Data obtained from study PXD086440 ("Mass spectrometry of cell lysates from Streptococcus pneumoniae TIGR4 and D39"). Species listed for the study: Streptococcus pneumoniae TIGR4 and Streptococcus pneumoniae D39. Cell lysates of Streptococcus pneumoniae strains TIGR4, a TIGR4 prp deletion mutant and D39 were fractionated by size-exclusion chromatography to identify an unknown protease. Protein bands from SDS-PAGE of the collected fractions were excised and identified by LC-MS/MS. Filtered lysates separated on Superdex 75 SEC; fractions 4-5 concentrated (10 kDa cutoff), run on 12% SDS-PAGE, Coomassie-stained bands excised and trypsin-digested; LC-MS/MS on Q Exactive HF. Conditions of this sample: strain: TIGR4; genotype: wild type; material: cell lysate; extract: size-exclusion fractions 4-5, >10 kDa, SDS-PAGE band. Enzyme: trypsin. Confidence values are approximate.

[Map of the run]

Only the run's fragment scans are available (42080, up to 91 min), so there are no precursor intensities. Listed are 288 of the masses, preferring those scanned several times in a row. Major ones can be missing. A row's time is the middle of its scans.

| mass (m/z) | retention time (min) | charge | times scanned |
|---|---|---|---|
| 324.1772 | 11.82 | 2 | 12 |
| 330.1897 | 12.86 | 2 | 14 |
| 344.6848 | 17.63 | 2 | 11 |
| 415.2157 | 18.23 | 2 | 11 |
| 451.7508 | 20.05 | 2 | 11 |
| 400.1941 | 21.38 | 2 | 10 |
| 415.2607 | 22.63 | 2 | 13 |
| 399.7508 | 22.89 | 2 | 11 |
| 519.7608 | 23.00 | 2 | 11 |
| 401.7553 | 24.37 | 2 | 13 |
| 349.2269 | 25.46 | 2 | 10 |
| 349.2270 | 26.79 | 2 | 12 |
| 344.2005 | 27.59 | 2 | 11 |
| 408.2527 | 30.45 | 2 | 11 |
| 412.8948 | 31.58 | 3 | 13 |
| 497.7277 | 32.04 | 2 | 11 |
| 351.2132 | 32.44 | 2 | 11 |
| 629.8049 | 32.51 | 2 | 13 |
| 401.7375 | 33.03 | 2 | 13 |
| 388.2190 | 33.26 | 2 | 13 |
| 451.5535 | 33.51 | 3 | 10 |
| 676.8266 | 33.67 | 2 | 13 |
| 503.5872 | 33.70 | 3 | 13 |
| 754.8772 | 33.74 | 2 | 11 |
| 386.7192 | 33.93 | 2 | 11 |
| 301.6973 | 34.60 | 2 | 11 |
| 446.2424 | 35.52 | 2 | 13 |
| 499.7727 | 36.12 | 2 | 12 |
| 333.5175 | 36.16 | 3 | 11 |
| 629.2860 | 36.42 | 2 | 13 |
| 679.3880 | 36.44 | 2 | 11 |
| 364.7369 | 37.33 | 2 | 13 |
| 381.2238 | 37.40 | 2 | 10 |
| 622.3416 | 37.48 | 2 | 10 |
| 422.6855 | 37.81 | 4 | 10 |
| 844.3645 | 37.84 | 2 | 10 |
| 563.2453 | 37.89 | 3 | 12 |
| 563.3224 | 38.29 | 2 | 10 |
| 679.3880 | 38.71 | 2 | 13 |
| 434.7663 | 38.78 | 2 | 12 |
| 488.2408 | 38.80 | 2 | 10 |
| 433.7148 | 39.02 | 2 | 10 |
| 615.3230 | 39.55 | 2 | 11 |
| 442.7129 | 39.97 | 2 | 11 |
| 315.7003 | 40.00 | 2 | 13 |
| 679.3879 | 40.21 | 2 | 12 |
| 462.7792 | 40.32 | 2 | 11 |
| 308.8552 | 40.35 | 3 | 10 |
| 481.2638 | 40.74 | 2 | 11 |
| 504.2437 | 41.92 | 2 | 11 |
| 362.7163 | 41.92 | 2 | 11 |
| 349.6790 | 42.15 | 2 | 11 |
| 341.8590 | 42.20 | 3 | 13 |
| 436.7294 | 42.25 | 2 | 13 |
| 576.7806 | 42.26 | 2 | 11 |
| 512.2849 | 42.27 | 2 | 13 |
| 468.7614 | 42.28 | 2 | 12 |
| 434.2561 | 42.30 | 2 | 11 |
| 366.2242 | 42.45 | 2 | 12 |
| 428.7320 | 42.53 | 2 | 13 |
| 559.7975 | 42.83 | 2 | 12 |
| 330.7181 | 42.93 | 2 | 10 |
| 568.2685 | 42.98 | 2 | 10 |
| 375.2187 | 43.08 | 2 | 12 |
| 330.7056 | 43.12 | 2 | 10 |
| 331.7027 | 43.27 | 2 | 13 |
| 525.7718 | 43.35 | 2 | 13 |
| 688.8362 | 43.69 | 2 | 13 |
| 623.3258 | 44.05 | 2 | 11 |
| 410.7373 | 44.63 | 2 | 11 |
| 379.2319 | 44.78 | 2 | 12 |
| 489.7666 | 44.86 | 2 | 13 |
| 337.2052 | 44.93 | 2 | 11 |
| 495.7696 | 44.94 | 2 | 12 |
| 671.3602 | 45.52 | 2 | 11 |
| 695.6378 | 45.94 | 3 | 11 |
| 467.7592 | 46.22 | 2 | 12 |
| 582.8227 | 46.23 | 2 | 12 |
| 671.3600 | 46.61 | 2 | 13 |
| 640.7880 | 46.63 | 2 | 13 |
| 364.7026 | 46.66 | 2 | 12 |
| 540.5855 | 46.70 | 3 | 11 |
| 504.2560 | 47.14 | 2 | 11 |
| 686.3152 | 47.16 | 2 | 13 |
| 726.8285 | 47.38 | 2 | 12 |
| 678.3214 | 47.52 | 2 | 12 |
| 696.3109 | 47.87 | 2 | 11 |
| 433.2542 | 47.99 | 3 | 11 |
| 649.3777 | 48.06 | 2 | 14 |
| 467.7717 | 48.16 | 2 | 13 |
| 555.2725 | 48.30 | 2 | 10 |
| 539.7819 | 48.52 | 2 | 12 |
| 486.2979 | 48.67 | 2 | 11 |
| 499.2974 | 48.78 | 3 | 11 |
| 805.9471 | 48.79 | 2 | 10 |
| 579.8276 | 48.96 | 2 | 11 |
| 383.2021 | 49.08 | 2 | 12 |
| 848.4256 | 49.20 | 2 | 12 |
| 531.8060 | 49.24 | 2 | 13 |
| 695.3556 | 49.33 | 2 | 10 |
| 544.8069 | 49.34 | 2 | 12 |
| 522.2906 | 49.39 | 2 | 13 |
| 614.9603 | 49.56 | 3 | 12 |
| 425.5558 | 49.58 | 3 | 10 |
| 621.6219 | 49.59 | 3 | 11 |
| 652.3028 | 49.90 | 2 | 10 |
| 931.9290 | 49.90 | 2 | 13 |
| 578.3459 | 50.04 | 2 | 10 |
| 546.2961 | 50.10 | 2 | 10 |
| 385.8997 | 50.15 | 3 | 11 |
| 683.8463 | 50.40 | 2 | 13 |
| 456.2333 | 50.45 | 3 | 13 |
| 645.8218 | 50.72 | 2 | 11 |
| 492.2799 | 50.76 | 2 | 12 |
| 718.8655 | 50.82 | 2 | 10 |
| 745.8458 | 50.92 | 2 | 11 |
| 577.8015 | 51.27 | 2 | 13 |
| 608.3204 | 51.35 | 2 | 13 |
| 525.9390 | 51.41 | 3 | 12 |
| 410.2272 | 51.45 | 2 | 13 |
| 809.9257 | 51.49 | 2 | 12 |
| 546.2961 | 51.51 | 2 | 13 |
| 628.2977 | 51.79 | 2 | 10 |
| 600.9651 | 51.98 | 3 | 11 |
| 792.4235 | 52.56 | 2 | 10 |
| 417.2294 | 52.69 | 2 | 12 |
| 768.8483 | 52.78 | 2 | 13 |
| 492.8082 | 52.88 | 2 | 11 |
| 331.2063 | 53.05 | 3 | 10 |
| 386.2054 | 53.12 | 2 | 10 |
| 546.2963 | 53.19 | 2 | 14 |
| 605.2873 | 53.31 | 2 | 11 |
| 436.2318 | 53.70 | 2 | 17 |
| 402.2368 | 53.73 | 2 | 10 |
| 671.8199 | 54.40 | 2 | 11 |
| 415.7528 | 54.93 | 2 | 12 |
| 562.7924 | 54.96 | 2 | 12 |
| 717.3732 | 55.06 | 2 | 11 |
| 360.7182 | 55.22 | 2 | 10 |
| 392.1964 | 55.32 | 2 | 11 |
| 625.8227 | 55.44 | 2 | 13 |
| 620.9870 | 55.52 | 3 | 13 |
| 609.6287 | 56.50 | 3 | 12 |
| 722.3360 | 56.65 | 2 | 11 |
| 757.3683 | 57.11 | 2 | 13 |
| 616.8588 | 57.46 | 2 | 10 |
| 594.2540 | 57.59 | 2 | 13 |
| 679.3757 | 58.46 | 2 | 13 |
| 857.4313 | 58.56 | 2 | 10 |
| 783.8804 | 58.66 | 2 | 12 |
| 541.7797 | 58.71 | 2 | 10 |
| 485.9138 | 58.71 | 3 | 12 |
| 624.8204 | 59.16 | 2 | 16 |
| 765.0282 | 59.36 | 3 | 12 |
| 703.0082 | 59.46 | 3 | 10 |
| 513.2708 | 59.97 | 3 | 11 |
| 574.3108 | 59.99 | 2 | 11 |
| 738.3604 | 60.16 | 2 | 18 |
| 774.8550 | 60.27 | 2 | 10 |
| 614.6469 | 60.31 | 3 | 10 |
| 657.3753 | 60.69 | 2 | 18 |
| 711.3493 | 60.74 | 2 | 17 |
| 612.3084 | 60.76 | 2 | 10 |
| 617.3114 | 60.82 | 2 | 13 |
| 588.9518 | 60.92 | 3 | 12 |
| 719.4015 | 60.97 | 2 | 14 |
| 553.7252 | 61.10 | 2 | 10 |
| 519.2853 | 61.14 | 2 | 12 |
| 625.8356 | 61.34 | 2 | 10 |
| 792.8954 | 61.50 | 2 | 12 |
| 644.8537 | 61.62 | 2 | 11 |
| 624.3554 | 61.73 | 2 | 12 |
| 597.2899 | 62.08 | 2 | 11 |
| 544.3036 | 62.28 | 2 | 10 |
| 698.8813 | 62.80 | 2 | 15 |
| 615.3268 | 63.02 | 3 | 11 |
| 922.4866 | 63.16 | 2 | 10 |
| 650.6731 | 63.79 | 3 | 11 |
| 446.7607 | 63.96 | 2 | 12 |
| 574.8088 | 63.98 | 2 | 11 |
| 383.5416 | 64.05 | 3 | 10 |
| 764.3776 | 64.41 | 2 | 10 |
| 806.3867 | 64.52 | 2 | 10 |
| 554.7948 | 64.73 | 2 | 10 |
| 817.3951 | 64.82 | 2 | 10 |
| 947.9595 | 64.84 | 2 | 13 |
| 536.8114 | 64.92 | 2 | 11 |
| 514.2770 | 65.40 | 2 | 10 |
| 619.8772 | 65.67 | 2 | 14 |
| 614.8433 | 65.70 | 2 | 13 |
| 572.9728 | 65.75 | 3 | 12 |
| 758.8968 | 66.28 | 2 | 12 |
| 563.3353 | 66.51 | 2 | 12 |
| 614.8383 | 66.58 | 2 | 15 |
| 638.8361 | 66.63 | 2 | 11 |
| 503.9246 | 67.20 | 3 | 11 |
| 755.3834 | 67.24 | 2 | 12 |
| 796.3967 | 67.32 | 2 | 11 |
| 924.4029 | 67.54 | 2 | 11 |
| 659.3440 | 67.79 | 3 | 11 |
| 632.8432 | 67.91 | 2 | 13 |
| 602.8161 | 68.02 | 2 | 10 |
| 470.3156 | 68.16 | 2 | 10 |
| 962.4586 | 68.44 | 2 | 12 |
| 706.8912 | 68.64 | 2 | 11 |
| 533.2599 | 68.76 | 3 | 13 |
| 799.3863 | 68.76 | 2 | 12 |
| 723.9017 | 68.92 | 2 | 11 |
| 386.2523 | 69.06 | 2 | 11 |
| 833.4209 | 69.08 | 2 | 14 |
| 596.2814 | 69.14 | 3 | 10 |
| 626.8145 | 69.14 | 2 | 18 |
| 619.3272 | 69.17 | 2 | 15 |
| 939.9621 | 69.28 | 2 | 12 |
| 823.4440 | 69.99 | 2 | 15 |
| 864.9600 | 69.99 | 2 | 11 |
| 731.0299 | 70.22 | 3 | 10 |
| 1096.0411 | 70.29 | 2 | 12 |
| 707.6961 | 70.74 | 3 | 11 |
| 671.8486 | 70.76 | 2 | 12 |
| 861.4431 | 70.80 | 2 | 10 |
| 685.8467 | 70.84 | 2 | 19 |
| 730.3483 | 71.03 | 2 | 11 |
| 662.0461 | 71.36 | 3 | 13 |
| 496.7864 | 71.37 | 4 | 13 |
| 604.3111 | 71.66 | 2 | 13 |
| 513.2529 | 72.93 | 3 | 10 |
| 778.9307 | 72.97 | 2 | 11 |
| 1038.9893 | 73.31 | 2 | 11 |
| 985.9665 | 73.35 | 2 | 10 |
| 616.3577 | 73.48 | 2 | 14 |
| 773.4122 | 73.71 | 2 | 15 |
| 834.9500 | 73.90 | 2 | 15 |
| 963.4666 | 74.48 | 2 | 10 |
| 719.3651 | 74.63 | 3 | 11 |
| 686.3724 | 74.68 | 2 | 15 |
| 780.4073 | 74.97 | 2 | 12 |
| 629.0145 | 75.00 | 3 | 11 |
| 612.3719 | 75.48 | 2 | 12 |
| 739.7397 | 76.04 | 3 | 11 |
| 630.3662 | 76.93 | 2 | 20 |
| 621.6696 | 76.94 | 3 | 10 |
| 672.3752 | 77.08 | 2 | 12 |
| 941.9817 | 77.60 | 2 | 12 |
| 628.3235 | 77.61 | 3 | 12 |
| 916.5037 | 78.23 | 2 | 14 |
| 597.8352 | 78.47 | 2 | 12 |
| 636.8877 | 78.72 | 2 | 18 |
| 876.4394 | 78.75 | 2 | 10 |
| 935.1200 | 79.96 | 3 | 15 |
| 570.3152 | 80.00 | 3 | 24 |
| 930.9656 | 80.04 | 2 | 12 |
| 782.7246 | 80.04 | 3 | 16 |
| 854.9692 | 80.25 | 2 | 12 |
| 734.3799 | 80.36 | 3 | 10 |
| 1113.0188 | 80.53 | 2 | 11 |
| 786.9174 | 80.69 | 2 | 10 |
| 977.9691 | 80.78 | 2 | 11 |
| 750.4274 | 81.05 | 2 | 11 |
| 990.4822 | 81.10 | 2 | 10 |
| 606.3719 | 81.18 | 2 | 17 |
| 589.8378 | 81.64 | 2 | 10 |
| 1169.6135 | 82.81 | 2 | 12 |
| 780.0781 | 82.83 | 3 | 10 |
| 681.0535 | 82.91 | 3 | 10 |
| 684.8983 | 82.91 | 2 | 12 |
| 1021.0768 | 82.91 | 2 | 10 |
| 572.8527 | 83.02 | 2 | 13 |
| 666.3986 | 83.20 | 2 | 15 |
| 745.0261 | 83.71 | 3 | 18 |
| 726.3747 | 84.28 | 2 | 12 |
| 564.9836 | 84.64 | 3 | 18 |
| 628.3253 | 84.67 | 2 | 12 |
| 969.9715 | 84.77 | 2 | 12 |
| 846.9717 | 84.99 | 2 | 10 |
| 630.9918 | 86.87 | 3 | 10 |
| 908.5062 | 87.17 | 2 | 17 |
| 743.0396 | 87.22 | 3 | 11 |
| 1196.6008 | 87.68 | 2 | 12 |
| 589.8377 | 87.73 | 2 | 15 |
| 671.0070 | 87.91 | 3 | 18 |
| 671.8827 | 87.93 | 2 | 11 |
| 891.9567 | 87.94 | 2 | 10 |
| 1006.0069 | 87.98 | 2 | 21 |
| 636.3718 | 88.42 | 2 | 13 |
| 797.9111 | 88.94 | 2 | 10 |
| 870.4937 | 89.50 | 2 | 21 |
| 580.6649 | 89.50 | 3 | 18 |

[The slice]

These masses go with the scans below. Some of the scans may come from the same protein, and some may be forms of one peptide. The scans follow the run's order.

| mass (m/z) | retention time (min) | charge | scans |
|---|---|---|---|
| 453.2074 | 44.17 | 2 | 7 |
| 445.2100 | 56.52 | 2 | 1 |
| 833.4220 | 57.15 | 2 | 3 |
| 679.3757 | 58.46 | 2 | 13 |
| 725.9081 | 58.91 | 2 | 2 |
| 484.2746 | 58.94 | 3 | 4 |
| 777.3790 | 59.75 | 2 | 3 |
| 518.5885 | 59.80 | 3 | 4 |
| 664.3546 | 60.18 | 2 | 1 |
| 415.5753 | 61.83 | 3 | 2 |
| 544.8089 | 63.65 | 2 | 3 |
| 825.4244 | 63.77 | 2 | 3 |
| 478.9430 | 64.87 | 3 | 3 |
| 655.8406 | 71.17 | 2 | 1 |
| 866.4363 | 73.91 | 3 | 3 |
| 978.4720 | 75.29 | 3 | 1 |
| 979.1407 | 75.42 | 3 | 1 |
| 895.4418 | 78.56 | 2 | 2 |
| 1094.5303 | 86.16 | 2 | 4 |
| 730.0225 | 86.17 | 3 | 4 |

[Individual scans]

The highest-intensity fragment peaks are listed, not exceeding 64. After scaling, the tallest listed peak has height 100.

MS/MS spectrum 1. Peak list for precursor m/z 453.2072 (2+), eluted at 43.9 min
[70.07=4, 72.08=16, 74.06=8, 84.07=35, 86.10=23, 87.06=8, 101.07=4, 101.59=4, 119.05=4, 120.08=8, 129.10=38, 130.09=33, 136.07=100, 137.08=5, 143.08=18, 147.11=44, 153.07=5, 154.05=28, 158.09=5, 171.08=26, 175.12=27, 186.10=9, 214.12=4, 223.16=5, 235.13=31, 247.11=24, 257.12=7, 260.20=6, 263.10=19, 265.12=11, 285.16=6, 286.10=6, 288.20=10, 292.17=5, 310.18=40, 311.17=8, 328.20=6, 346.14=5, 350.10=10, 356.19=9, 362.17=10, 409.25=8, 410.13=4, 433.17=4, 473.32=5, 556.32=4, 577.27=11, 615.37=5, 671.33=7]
Annotation: 147.11 y1, 310.18 y2, 129.10 y1-H2O, 130.09 y1-NH3, 171.08 b2-CH4SO, 72.08 imm V, 362.17 int. DFV, 350.10 b3, 120.08 imm F, 409.25 y3, 671.33 y5, 433.17 b4-CH4SO, 556.32 y4
Best match: SM[+15.9949]DFVYK
Probability: 99%
Other possibilities: none

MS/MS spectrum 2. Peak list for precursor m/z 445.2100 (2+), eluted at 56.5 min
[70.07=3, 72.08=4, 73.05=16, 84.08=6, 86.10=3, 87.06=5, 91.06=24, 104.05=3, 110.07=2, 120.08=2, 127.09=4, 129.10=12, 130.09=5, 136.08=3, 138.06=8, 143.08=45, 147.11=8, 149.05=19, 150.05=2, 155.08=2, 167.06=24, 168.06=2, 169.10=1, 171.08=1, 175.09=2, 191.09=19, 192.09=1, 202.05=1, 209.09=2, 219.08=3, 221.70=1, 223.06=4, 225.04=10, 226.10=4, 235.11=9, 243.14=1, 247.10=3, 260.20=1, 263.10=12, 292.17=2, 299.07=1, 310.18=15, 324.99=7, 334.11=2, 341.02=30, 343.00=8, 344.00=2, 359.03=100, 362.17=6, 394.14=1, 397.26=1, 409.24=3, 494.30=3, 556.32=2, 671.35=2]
Against scan 1, this peptide measures about 15.99 Da lighter. Recurring here: scan 1's y1, y2, y3 and y4. Shifted by that mass: scan 1's b3 to 334.11.
Annotation: 191.09 a2, 310.18 y2, 129.10 y1-H2O, 147.11 y1, 84.08 imm K-NH3, 130.09 y1-NH3, 72.08 imm V, 136.08 imm Y, 219.08 b2, 104.05 imm M, 409.24 y3, 120.08 imm F, 292.17 y2-H2O, 334.11 b3, 671.35 y5, 556.32 y4, 192.09 a2 13C
Best match: SMDFVYK
Probability: 99%
Other possibilities: none

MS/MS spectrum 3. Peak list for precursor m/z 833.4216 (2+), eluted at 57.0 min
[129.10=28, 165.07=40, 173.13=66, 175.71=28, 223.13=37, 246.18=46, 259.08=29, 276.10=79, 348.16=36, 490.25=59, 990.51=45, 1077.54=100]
Annotation: 1077.54 y10, 276.10 int. M[+15.9949]Q, 173.13 a2, 490.25 y4, 246.18 y2, 990.51 y9, 348.16 b3, 129.10 y1-H2O
Best match: TVM[+15.9949]QLSGTQTIEDVK
Probability: 90%
Other possibilities: none

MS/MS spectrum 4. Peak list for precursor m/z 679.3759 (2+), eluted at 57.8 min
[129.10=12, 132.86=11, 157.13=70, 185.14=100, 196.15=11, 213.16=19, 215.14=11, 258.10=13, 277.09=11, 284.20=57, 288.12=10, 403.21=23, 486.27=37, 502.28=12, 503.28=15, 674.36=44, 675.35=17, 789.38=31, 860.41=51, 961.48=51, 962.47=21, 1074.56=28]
Annotation: 157.13 a2, 284.20 b3, 961.48 y10, 860.41 y9, 674.36 y7, 789.38 y8, 1074.56 y11, 403.21 y4, 213.16 int. IV, 502.28 y5, 215.14 int. LT
Best match: AIVLTADATVGGNR
Probability: 99%
Other possibilities: none

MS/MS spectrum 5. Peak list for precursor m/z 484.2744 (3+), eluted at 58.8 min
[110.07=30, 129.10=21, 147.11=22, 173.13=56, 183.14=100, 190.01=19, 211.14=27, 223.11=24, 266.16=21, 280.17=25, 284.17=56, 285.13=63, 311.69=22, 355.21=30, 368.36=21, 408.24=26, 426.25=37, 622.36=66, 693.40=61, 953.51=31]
Annotation: 622.36 y6, 693.40 y7, 173.13 a2, 284.17 y2, 426.25 y4, 953.51 y9, 110.07 imm H, 355.21 y3, 211.14 int. PI, 147.11 y1, 311.69 y6(2+), 266.16 y2-H2O, 129.10 y1-H2O
Best match: LSSPIIM[+15.9949]APVAAHK
Probability: 99%
Other possibilities: none

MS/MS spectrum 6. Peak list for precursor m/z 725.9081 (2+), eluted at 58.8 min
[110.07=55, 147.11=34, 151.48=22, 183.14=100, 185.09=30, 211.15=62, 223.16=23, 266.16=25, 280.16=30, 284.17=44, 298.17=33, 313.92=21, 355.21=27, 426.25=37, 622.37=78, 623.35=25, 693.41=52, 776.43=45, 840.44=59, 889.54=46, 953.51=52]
The same neutral mass as scan 5, at another charge and at about the same time. Recurring here: scan 5's y1, y2, y3, y4, y6, y7 and y9.
Annotation: 622.37 y6, 211.15 int. PI, 840.44 y8, 110.07 imm H, 693.41 y7, 953.51 y9, 284.17 y2, 426.25 y4, 147.11 y1, 185.09 int. SP, 355.21 y3, 266.16 y2-H2O
Best match: LSSPIIM[+15.9949]APVAAHK
Probability: 99%
Other possibilities: none

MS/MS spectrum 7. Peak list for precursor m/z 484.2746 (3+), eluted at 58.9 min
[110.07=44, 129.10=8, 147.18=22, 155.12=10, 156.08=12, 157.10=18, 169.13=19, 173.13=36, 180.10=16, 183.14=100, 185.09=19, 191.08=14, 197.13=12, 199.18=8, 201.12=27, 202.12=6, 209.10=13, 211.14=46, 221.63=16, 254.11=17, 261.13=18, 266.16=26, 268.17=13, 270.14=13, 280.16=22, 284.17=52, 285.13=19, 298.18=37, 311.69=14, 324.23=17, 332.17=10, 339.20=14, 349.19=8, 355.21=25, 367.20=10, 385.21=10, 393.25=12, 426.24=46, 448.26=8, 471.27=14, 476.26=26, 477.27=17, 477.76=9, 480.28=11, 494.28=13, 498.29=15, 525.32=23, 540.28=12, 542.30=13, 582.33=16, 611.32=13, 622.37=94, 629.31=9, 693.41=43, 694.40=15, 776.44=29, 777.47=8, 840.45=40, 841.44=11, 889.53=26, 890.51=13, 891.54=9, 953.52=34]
Same neutral mass as scan 6, at another charge and at about the same time. Shared peaks include that scan's y2, y3, y4, y6, y7, y8 and y9.
Annotation: 622.37 y6, 284.17 y2, 426.24 y4, 211.14 int. PI, 110.07 imm H, 693.41 y7, 840.45 y8, 298.18 int. SPI, 173.13 a2, 953.52 y9, 776.44 y8-CH4SO, 201.12 b2, 889.53 y9-CH4SO, 266.16 y2-H2O, 476.26 int. PVAAH, 355.21 y3, 525.32 y5, 185.09 int. SP, 169.13 int. PV-CO, 157.10 int. SP-CO, 261.13 int. IM[+15.9949], 324.23 int. PII, 477.27 y9(2+), 582.33 y11(2+), 498.29 b5, 339.20 int. APVA, 471.27 int. PIIM[+15.9949], 311.69 y6(2+), 270.14 b3-H2O, 209.10 int. AH, 542.30 int. PIIM[+15.9949]A, 268.17 int. APV, 197.13 int. PV, 480.28 b5-H2O, 367.20 b4-H2O, 332.17 int. IM[+15.9949]A, 385.21 b4, 129.10 y1-H2O
Best match: LSSPIIM[+15.9949]APVAAHK
Probability: 99%
Other possibilities: none

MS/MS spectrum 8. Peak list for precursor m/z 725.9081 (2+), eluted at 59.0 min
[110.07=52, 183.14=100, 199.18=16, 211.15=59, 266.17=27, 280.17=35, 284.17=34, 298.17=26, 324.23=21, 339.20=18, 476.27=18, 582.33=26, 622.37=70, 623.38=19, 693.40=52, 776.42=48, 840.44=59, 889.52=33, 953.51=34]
Same precursor as scan 6 and at about the same time. Recurring here: scan 6's y2, y6, y7, y8 and y9.
Annotation: 622.37 y6, 840.44 y8, 211.15 int. PI, 110.07 imm H, 693.40 y7, 280.17 int. SPI-H2O, 953.51 y9, 284.17 y2, 889.52 y9-CH4SO, 582.33 y11(2+), 298.17 int. SPI, 324.23 int. PII
Best match: LSSPIIM[+15.9949]APVAAHK
Probability: 90%
Other possibilities: none

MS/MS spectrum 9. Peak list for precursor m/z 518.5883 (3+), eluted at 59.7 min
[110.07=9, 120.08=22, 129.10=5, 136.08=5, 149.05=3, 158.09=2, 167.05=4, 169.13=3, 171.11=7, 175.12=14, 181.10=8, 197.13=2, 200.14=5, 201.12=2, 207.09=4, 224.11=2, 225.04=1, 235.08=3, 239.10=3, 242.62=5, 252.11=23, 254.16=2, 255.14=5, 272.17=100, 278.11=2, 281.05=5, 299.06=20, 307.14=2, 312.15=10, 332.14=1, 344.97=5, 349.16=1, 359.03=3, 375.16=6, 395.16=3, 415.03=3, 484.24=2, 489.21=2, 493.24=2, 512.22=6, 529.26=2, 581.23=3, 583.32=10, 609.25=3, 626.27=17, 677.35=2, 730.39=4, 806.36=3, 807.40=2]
Annotation: 272.17 y2, 252.11 b2, 120.08 imm F, 626.27 b5, 175.12 y1, 583.32 y5, 312.15 int. PVD, 110.07 imm H, 375.16 int. NPY, 512.22 b4, 136.08 imm Y, 255.14 y2-NH3, 730.39 y6, 609.25 b5-NH3, 169.13 int. PV-CO, 235.08 b2-NH3, 806.36 b7-H2O, 197.13 int. PV, 489.21 int. NPYN, 158.09 y1-NH3, 278.11 int. YN, 224.11 a2, 349.16 b3
Best match: HNPYNPTFPVDPR
Probability: 99%
Other possibilities: none

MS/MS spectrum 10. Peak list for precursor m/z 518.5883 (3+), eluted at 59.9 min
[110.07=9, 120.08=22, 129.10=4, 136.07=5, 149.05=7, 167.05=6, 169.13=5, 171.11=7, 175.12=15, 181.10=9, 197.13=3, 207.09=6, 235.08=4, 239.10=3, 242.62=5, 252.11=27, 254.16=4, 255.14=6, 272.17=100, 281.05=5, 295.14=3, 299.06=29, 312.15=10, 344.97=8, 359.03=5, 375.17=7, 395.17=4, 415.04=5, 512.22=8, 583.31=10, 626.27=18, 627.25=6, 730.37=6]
The same precursor as scan 9 and at about the same time. Recurring here: scan 9's b2, b4, b5, y1, y2 and y5.
Annotation: 272.17 y2, 252.11 b2, 120.08 imm F, 626.27 b5, 175.12 y1, 583.31 y5, 312.15 int. PVD, 110.07 imm H, 512.22 b4, 375.17 int. NPY, 255.14 y2-NH3, 136.07 imm Y, 235.08 b2-NH3, 254.16 y2-H2O
Best match: HNPYNPTFPVDPR
Probability: 99%
Other possibilities: none

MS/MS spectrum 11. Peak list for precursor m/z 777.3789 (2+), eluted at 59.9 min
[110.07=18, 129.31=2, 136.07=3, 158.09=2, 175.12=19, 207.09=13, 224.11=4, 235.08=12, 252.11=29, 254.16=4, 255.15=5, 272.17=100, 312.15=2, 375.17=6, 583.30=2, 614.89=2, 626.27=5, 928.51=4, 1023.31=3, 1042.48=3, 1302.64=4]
Same neutral mass as scan 9, at another charge and at about the same time. The peaks in common include scan 9's b2, b5, y1 and y2.
Annotation: 272.17 y2, 252.11 b2, 175.12 y1, 110.07 imm H, 235.08 b2-NH3, 375.17 int. NPY, 626.27 b5, 255.15 y2-NH3, 224.11 a2, 254.16 y2-H2O, 1302.64 y11, 136.07 imm Y, 158.09 y1-NH3
Best match: HNPYNPTFPVDPR
Probability: 90%
Other possibilities: none

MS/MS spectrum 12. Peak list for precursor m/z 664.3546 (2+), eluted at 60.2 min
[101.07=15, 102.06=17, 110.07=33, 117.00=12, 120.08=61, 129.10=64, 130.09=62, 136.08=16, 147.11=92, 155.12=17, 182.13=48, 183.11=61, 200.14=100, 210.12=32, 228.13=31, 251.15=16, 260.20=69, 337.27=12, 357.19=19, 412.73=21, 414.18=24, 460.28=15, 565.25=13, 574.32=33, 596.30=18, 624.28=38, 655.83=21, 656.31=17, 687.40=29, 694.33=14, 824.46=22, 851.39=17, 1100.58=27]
Annotation: 200.14 a2, 147.11 y1, 260.20 y2, 129.10 y1-H2O, 130.09 y1-NH3, 120.08 imm F, 624.28 b5-NH3, 110.07 imm H, 574.32 y5, 210.12 b2-H2O, 228.13 b2, 687.40 y6, 824.46 y7, 412.73 y7(2+), 655.83 parent-NH3(2+), 357.19 b3-H2O, 102.06 imm E, 101.07 a1
Best match: QVFEHLNAELK
Probability: 99%
Other possibilities: none

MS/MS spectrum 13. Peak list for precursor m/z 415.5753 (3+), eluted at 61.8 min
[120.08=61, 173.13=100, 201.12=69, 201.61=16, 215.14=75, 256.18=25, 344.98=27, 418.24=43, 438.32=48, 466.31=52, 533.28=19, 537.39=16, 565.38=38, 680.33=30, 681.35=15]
Annotation: 120.08 b2-NH3(2+), 466.31 b4, 418.24 y4, 565.38 b5, 680.33 y6, 256.18 b2, 537.39 a5
Best match: RVPIVFDSGVR
Probability: 99%
Other possibilities: none

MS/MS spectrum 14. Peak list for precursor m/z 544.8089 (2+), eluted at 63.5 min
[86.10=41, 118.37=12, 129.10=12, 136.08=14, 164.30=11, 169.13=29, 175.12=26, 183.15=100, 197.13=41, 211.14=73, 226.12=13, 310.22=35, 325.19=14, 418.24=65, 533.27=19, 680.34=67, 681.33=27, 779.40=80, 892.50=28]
Compared with scan 13, the neutral mass is about 156.10 Da lighter. Recurring here: scan 13's y4 and y6. Moved by the same mass: that scan's b4 to 310.22 (b3 here).
Annotation: 779.40 y7, 680.34 y6, 418.24 y4, 86.10 imm L/I, 197.13 b2, 310.22 b3, 169.13 a2, 892.50 y8, 175.12 y1, 533.27 y5
Best match: VPIVFDSGVR
Probability: 99%
Other possibilities: none

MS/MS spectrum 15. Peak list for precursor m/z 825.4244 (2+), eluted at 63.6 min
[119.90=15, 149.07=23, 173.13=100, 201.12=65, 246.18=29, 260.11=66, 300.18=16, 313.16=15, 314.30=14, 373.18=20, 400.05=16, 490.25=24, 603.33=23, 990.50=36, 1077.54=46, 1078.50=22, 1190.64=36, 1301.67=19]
Relative to scan 3, the neutral mass is about 15.99 Da lighter. Shared peaks include scan 3's y2, y4, y9 and y10.
Annotation: 173.13 a2, 260.11 int. MQ, 201.12 b2, 1077.54 y10, 990.50 y9, 1190.64 y11, 246.18 y2, 490.25 y4, 603.33 y5, 1301.67 y12-NH3
Best match: TVMQLSGTQTIEDVK
Probability: 99%
Other possibilities: none

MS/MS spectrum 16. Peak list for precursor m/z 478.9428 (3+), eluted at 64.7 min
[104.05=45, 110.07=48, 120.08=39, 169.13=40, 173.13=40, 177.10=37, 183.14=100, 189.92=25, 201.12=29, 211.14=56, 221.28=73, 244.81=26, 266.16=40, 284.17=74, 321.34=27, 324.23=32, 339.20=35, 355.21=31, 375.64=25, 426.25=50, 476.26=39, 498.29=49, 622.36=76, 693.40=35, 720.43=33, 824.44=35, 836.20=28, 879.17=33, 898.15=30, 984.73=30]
Relative to scan 5, this peptide measures about 15.99 Da lighter. Recurring here: scan 5's y2, y3, y4, y6 and y7.
Annotation: 622.36 y6, 284.17 y2, 211.14 int. PI, 426.25 y4, 498.29 b5, 110.07 imm H, 104.05 imm M, 173.13 a2, 476.26 int. PVAAH, 824.44 y8, 339.20 int. APVA, 693.40 y7, 355.21 y3, 201.12 b2
Best match: LSSPIIMAPVAAHK
Probability: 99%
Other possibilities: none

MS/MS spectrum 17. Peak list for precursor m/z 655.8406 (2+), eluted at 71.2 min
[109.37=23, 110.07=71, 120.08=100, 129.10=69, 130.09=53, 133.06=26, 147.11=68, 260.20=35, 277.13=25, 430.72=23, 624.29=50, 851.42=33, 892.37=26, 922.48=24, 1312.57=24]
Annotation: 120.08 imm F, 110.07 imm H, 129.10 y1-H2O, 147.11 y1, 130.09 y1-NH3, 260.20 y2, 851.42 b7
Best match: [-17.0265]-QVFEHLNAELK
Probability: 90%
Other possibilities: none

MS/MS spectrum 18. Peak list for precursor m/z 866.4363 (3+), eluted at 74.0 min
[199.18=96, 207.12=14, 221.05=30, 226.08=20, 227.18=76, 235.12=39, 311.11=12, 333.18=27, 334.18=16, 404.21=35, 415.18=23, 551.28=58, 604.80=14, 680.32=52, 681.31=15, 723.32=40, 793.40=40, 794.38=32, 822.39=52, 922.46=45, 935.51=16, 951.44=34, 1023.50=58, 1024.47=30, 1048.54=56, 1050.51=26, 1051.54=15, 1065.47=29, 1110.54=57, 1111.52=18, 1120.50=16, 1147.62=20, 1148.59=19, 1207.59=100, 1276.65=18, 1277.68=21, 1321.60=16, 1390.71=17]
Annotation: 1207.59 y11, 199.18 a2, 227.18 b2, 1023.50 y9, 551.28 y5, 1110.54 y10, 1048.54 b9, 680.32 y6, 922.46 y8, 723.32 int. PHTLC[+57.0215]N, 793.40 y7, 235.12 int. PH, 404.21 y4, 333.18 y3, 1147.62 b10, 1276.65 b11, 1390.71 b12, 1321.60 y12
Best match: LIVPHTLC[+57.0215]NVENPSTEIEFAGEK
Probability: 99%
Other possibilities: none

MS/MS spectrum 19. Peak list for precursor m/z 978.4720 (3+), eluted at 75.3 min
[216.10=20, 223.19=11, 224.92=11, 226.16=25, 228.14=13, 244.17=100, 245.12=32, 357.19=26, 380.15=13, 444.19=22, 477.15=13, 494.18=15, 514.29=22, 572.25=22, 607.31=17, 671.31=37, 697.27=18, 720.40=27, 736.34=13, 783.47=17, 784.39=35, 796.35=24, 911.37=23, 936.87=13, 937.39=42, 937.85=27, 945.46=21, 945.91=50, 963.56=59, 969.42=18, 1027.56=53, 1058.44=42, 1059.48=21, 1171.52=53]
Annotation: 244.17 y2, 963.56 y9-CH4SO, 1171.52 b11, 1027.56 y9, 1058.44 b10, 671.31 int. PM[+15.9949]AQQV, 796.35 b8, 911.37 b9, 514.29 y9(2+), 697.27 b7, 783.47 y7, 494.18 int. NTYD
Best match: TSNAEGHVDFINTYDLEPM[+15.9949]AQQVIPK
Probability: 90%
Other possibilities: none

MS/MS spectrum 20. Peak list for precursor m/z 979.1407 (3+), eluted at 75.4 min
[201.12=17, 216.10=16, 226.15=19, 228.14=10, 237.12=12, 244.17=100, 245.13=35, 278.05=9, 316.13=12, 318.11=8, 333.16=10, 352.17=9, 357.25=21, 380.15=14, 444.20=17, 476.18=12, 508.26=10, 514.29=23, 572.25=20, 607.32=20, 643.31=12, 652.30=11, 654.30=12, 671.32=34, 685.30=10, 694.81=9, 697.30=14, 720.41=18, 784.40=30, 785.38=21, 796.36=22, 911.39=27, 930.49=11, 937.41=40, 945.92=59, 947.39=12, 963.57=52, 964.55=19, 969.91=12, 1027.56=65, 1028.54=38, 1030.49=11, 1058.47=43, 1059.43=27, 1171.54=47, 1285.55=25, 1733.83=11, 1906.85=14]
Annotation: 244.17 y2, 1027.56 y9, 963.57 y9-CH4SO, 1171.54 b11, 1058.47 b10, 671.32 int. PM[+15.9949]AQQV, 911.39 b9, 514.29 y9(2+), 796.36 b8, 357.25 y3, 572.25 int. PM[+15.9949]AQQ, 1906.85 b17, 697.30 b7, 316.13 int. PM[+15.9949]A, 685.30 b13-NH3(2+)
Best match: TSNAEGHVDFINTYDLEPM[+15.9949]AQQVIPK selected as M+2
Probability: 90%
Other possibilities: none

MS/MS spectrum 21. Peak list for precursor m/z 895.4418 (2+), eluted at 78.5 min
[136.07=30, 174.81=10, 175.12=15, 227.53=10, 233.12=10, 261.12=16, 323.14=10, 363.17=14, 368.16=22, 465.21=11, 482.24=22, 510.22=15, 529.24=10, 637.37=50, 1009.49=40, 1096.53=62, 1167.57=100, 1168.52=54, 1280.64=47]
Annotation: 1167.57 y11, 1096.53 y10, 637.37 y5, 1280.64 y12, 1009.49 y9, 136.07 imm Y, 368.16 int. FGY, 175.12 y1
Best match: AAFGYIASGAEDTFTLR
Probability: 90%
Other possibilities: none

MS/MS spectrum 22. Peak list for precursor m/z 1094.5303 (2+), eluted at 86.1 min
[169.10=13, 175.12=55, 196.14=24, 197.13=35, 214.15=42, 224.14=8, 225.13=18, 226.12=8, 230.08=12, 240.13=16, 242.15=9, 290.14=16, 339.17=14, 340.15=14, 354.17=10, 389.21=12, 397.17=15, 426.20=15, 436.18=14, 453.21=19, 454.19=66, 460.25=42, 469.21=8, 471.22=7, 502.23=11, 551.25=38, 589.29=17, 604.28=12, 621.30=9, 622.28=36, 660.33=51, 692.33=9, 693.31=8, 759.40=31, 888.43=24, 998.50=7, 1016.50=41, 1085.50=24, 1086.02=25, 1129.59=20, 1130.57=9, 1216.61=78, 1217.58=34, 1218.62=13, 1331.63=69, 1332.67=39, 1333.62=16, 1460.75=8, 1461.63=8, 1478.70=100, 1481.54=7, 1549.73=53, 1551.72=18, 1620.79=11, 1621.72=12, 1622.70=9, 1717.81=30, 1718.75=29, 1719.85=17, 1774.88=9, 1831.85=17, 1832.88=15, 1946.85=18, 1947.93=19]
Annotation: 1478.70 y13, 1216.61 y11, 1331.63 y12, 454.19 b5-NH3, 175.12 y1, 1549.73 y14, 660.33 y6, 460.25 y4, 214.15 a2, 1016.50 y9, 551.25 b6-NH3, 622.28 b7-NH3, 759.40 y7, 1717.81 y16, 1086.02 parent-NH3(2+), 888.43 y8, 1129.59 y10, 453.21 b5-H2O, 225.13 b2-NH3, 589.29 y5, 1831.85 y18, 240.13 int. PAA, 290.14 y2, 397.17 b4-NH3, 340.15 b3-NH3, 339.17 b3-H2O, 169.10 int. PA, 389.21 y3, 230.08 int. DGG, 502.23 int. PAAFD, 1620.79 y15, 692.33 b8-H2O, 1774.88 y17, 242.15 b2, 621.30 b7-H2O, 224.14 b2-H2O, 226.12 int. GPA, 693.31 b8-NH3, 471.22 b5, 998.50 y9-H2O
Best match: QIDGGPAAFDSLQEVAEAVDR
Probability: 99%
Other possibilities: none

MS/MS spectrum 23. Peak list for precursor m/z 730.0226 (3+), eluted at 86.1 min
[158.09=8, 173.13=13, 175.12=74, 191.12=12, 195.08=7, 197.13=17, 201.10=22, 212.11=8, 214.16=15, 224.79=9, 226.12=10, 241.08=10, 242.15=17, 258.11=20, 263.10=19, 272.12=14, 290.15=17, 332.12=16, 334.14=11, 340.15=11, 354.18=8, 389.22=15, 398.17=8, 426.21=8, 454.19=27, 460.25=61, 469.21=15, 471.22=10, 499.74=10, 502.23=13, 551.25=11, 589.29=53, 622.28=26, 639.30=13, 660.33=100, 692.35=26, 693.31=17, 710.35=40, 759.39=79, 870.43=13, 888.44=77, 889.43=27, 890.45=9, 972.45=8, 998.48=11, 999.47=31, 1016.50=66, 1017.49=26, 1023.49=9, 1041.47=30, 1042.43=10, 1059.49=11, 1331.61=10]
The same neutral mass as scan 22, at another charge and at about the same time. Shared peaks include that scan's y1, y2, y4, y5, y6, y7, y8 and y9.
Annotation: 660.33 y6, 759.39 y7, 888.44 y8, 175.12 y1, 1016.50 y9, 460.25 y4, 589.29 y5, 710.35 b8, 999.47 y9-NH3, 1041.47 b11-H2O, 454.19 b5-NH3, 622.28 b7-NH3, 258.11 int. QE, 263.10 int. FD, 693.31 b8-NH3, 290.15 y2, 242.15 b2, 214.16 a2, 272.12 int. AEA, 502.23 int. PAAFD, 639.30 b7, 870.43 y8-H2O, 340.15 b3-NH3, 998.48 y9-H2O, 551.25 b6-NH3, 226.12 int. GPA, 471.22 b5, 972.45 b10, 158.09 y1-NH3
Best match: QIDGGPAAFDSLQEVAEAVDR
Probability: 99%
Other possibilities: none

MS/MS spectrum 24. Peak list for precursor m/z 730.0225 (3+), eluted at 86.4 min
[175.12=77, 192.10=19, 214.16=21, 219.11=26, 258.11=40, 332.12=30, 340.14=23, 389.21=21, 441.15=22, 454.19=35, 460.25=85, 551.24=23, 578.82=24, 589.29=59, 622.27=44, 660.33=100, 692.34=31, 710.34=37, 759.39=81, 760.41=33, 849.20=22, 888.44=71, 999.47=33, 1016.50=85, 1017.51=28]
The same precursor as scan 23 and at about the same time. Recurring here: that scan's b8, y1, y4, y5, y6, y7, y8 and y9.
Annotation: 660.33 y6, 1016.50 y9, 460.25 y4, 759.39 y7, 175.12 y1, 888.44 y8, 589.29 y5, 622.27 b7-NH3, 710.34 b8, 454.19 b5-NH3, 999.47 y9-NH3, 692.34 b8-H2O, 219.11 int. AF, 551.24 b6-NH3, 389.21 y3, 214.16 a2
Best match: QIDGGPAAFDSLQEVAEAVDR
Probability: 90%
Other possibilities: none

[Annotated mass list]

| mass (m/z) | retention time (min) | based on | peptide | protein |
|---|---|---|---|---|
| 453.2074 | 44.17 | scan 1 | SM[+15.9949]DFVYK | lctO |
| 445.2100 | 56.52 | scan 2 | SMDFVYK | lctO |
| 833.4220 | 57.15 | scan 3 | TVM[+15.9949]QLSGTQTIEDVK | a variant or close relative of lctO |
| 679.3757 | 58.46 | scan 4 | AIVLTADATVGGNR | lctO |
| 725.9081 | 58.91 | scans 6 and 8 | LSSPIIM[+15.9949]APVAAHK | lctO |
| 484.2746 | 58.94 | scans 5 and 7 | LSSPIIM[+15.9949]APVAAHK | lctO |
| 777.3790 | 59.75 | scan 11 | HNPYNPTFPVDPR | lctO |
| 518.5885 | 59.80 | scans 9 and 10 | HNPYNPTFPVDPR | lctO |
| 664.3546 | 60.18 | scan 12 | QVFEHLNAELK | lctO |
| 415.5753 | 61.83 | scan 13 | RVPIVFDSGVR | lctO |
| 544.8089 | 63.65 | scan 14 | VPIVFDSGVR | lctO |
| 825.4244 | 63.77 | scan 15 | TVMQLSGTQTIEDVK | a variant or close relative of lctO |
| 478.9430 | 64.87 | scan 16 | LSSPIIMAPVAAHK | lctO |
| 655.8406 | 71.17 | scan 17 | [-17.0265]-QVFEHLNAELK | lctO |
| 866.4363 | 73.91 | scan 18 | LIVPHTLC[+57.0215]NVENPSTEIEFAGEK | a variant or close relative of lctO |
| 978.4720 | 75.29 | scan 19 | TSNAEGHVDFINTYDLEPM[+15.9949]AQQVIPK | lctO |
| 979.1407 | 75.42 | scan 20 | TSNAEGHVDFINTYDLEPM[+15.9949]AQQVIPK selected as M+2 | lctO |
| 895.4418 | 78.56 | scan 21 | AAFGYIASGAEDTFTLR | lctO |
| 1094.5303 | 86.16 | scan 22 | QIDGGPAAFDSLQEVAEAVDR | lctO |
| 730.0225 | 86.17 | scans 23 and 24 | QIDGGPAAFDSLQEVAEAVDR | lctO |

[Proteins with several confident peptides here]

- Scans 1, 2, 3, 4, 5, 6, 7, 8, 9, 10, 11, 12, 13, 14, 15, 16, 17, 18, 19, 20, 21, 22, 23 and 24: 12 peptides of L-lactate oxidase (lctO, A0A0H2ZRA5) or of its close relatives.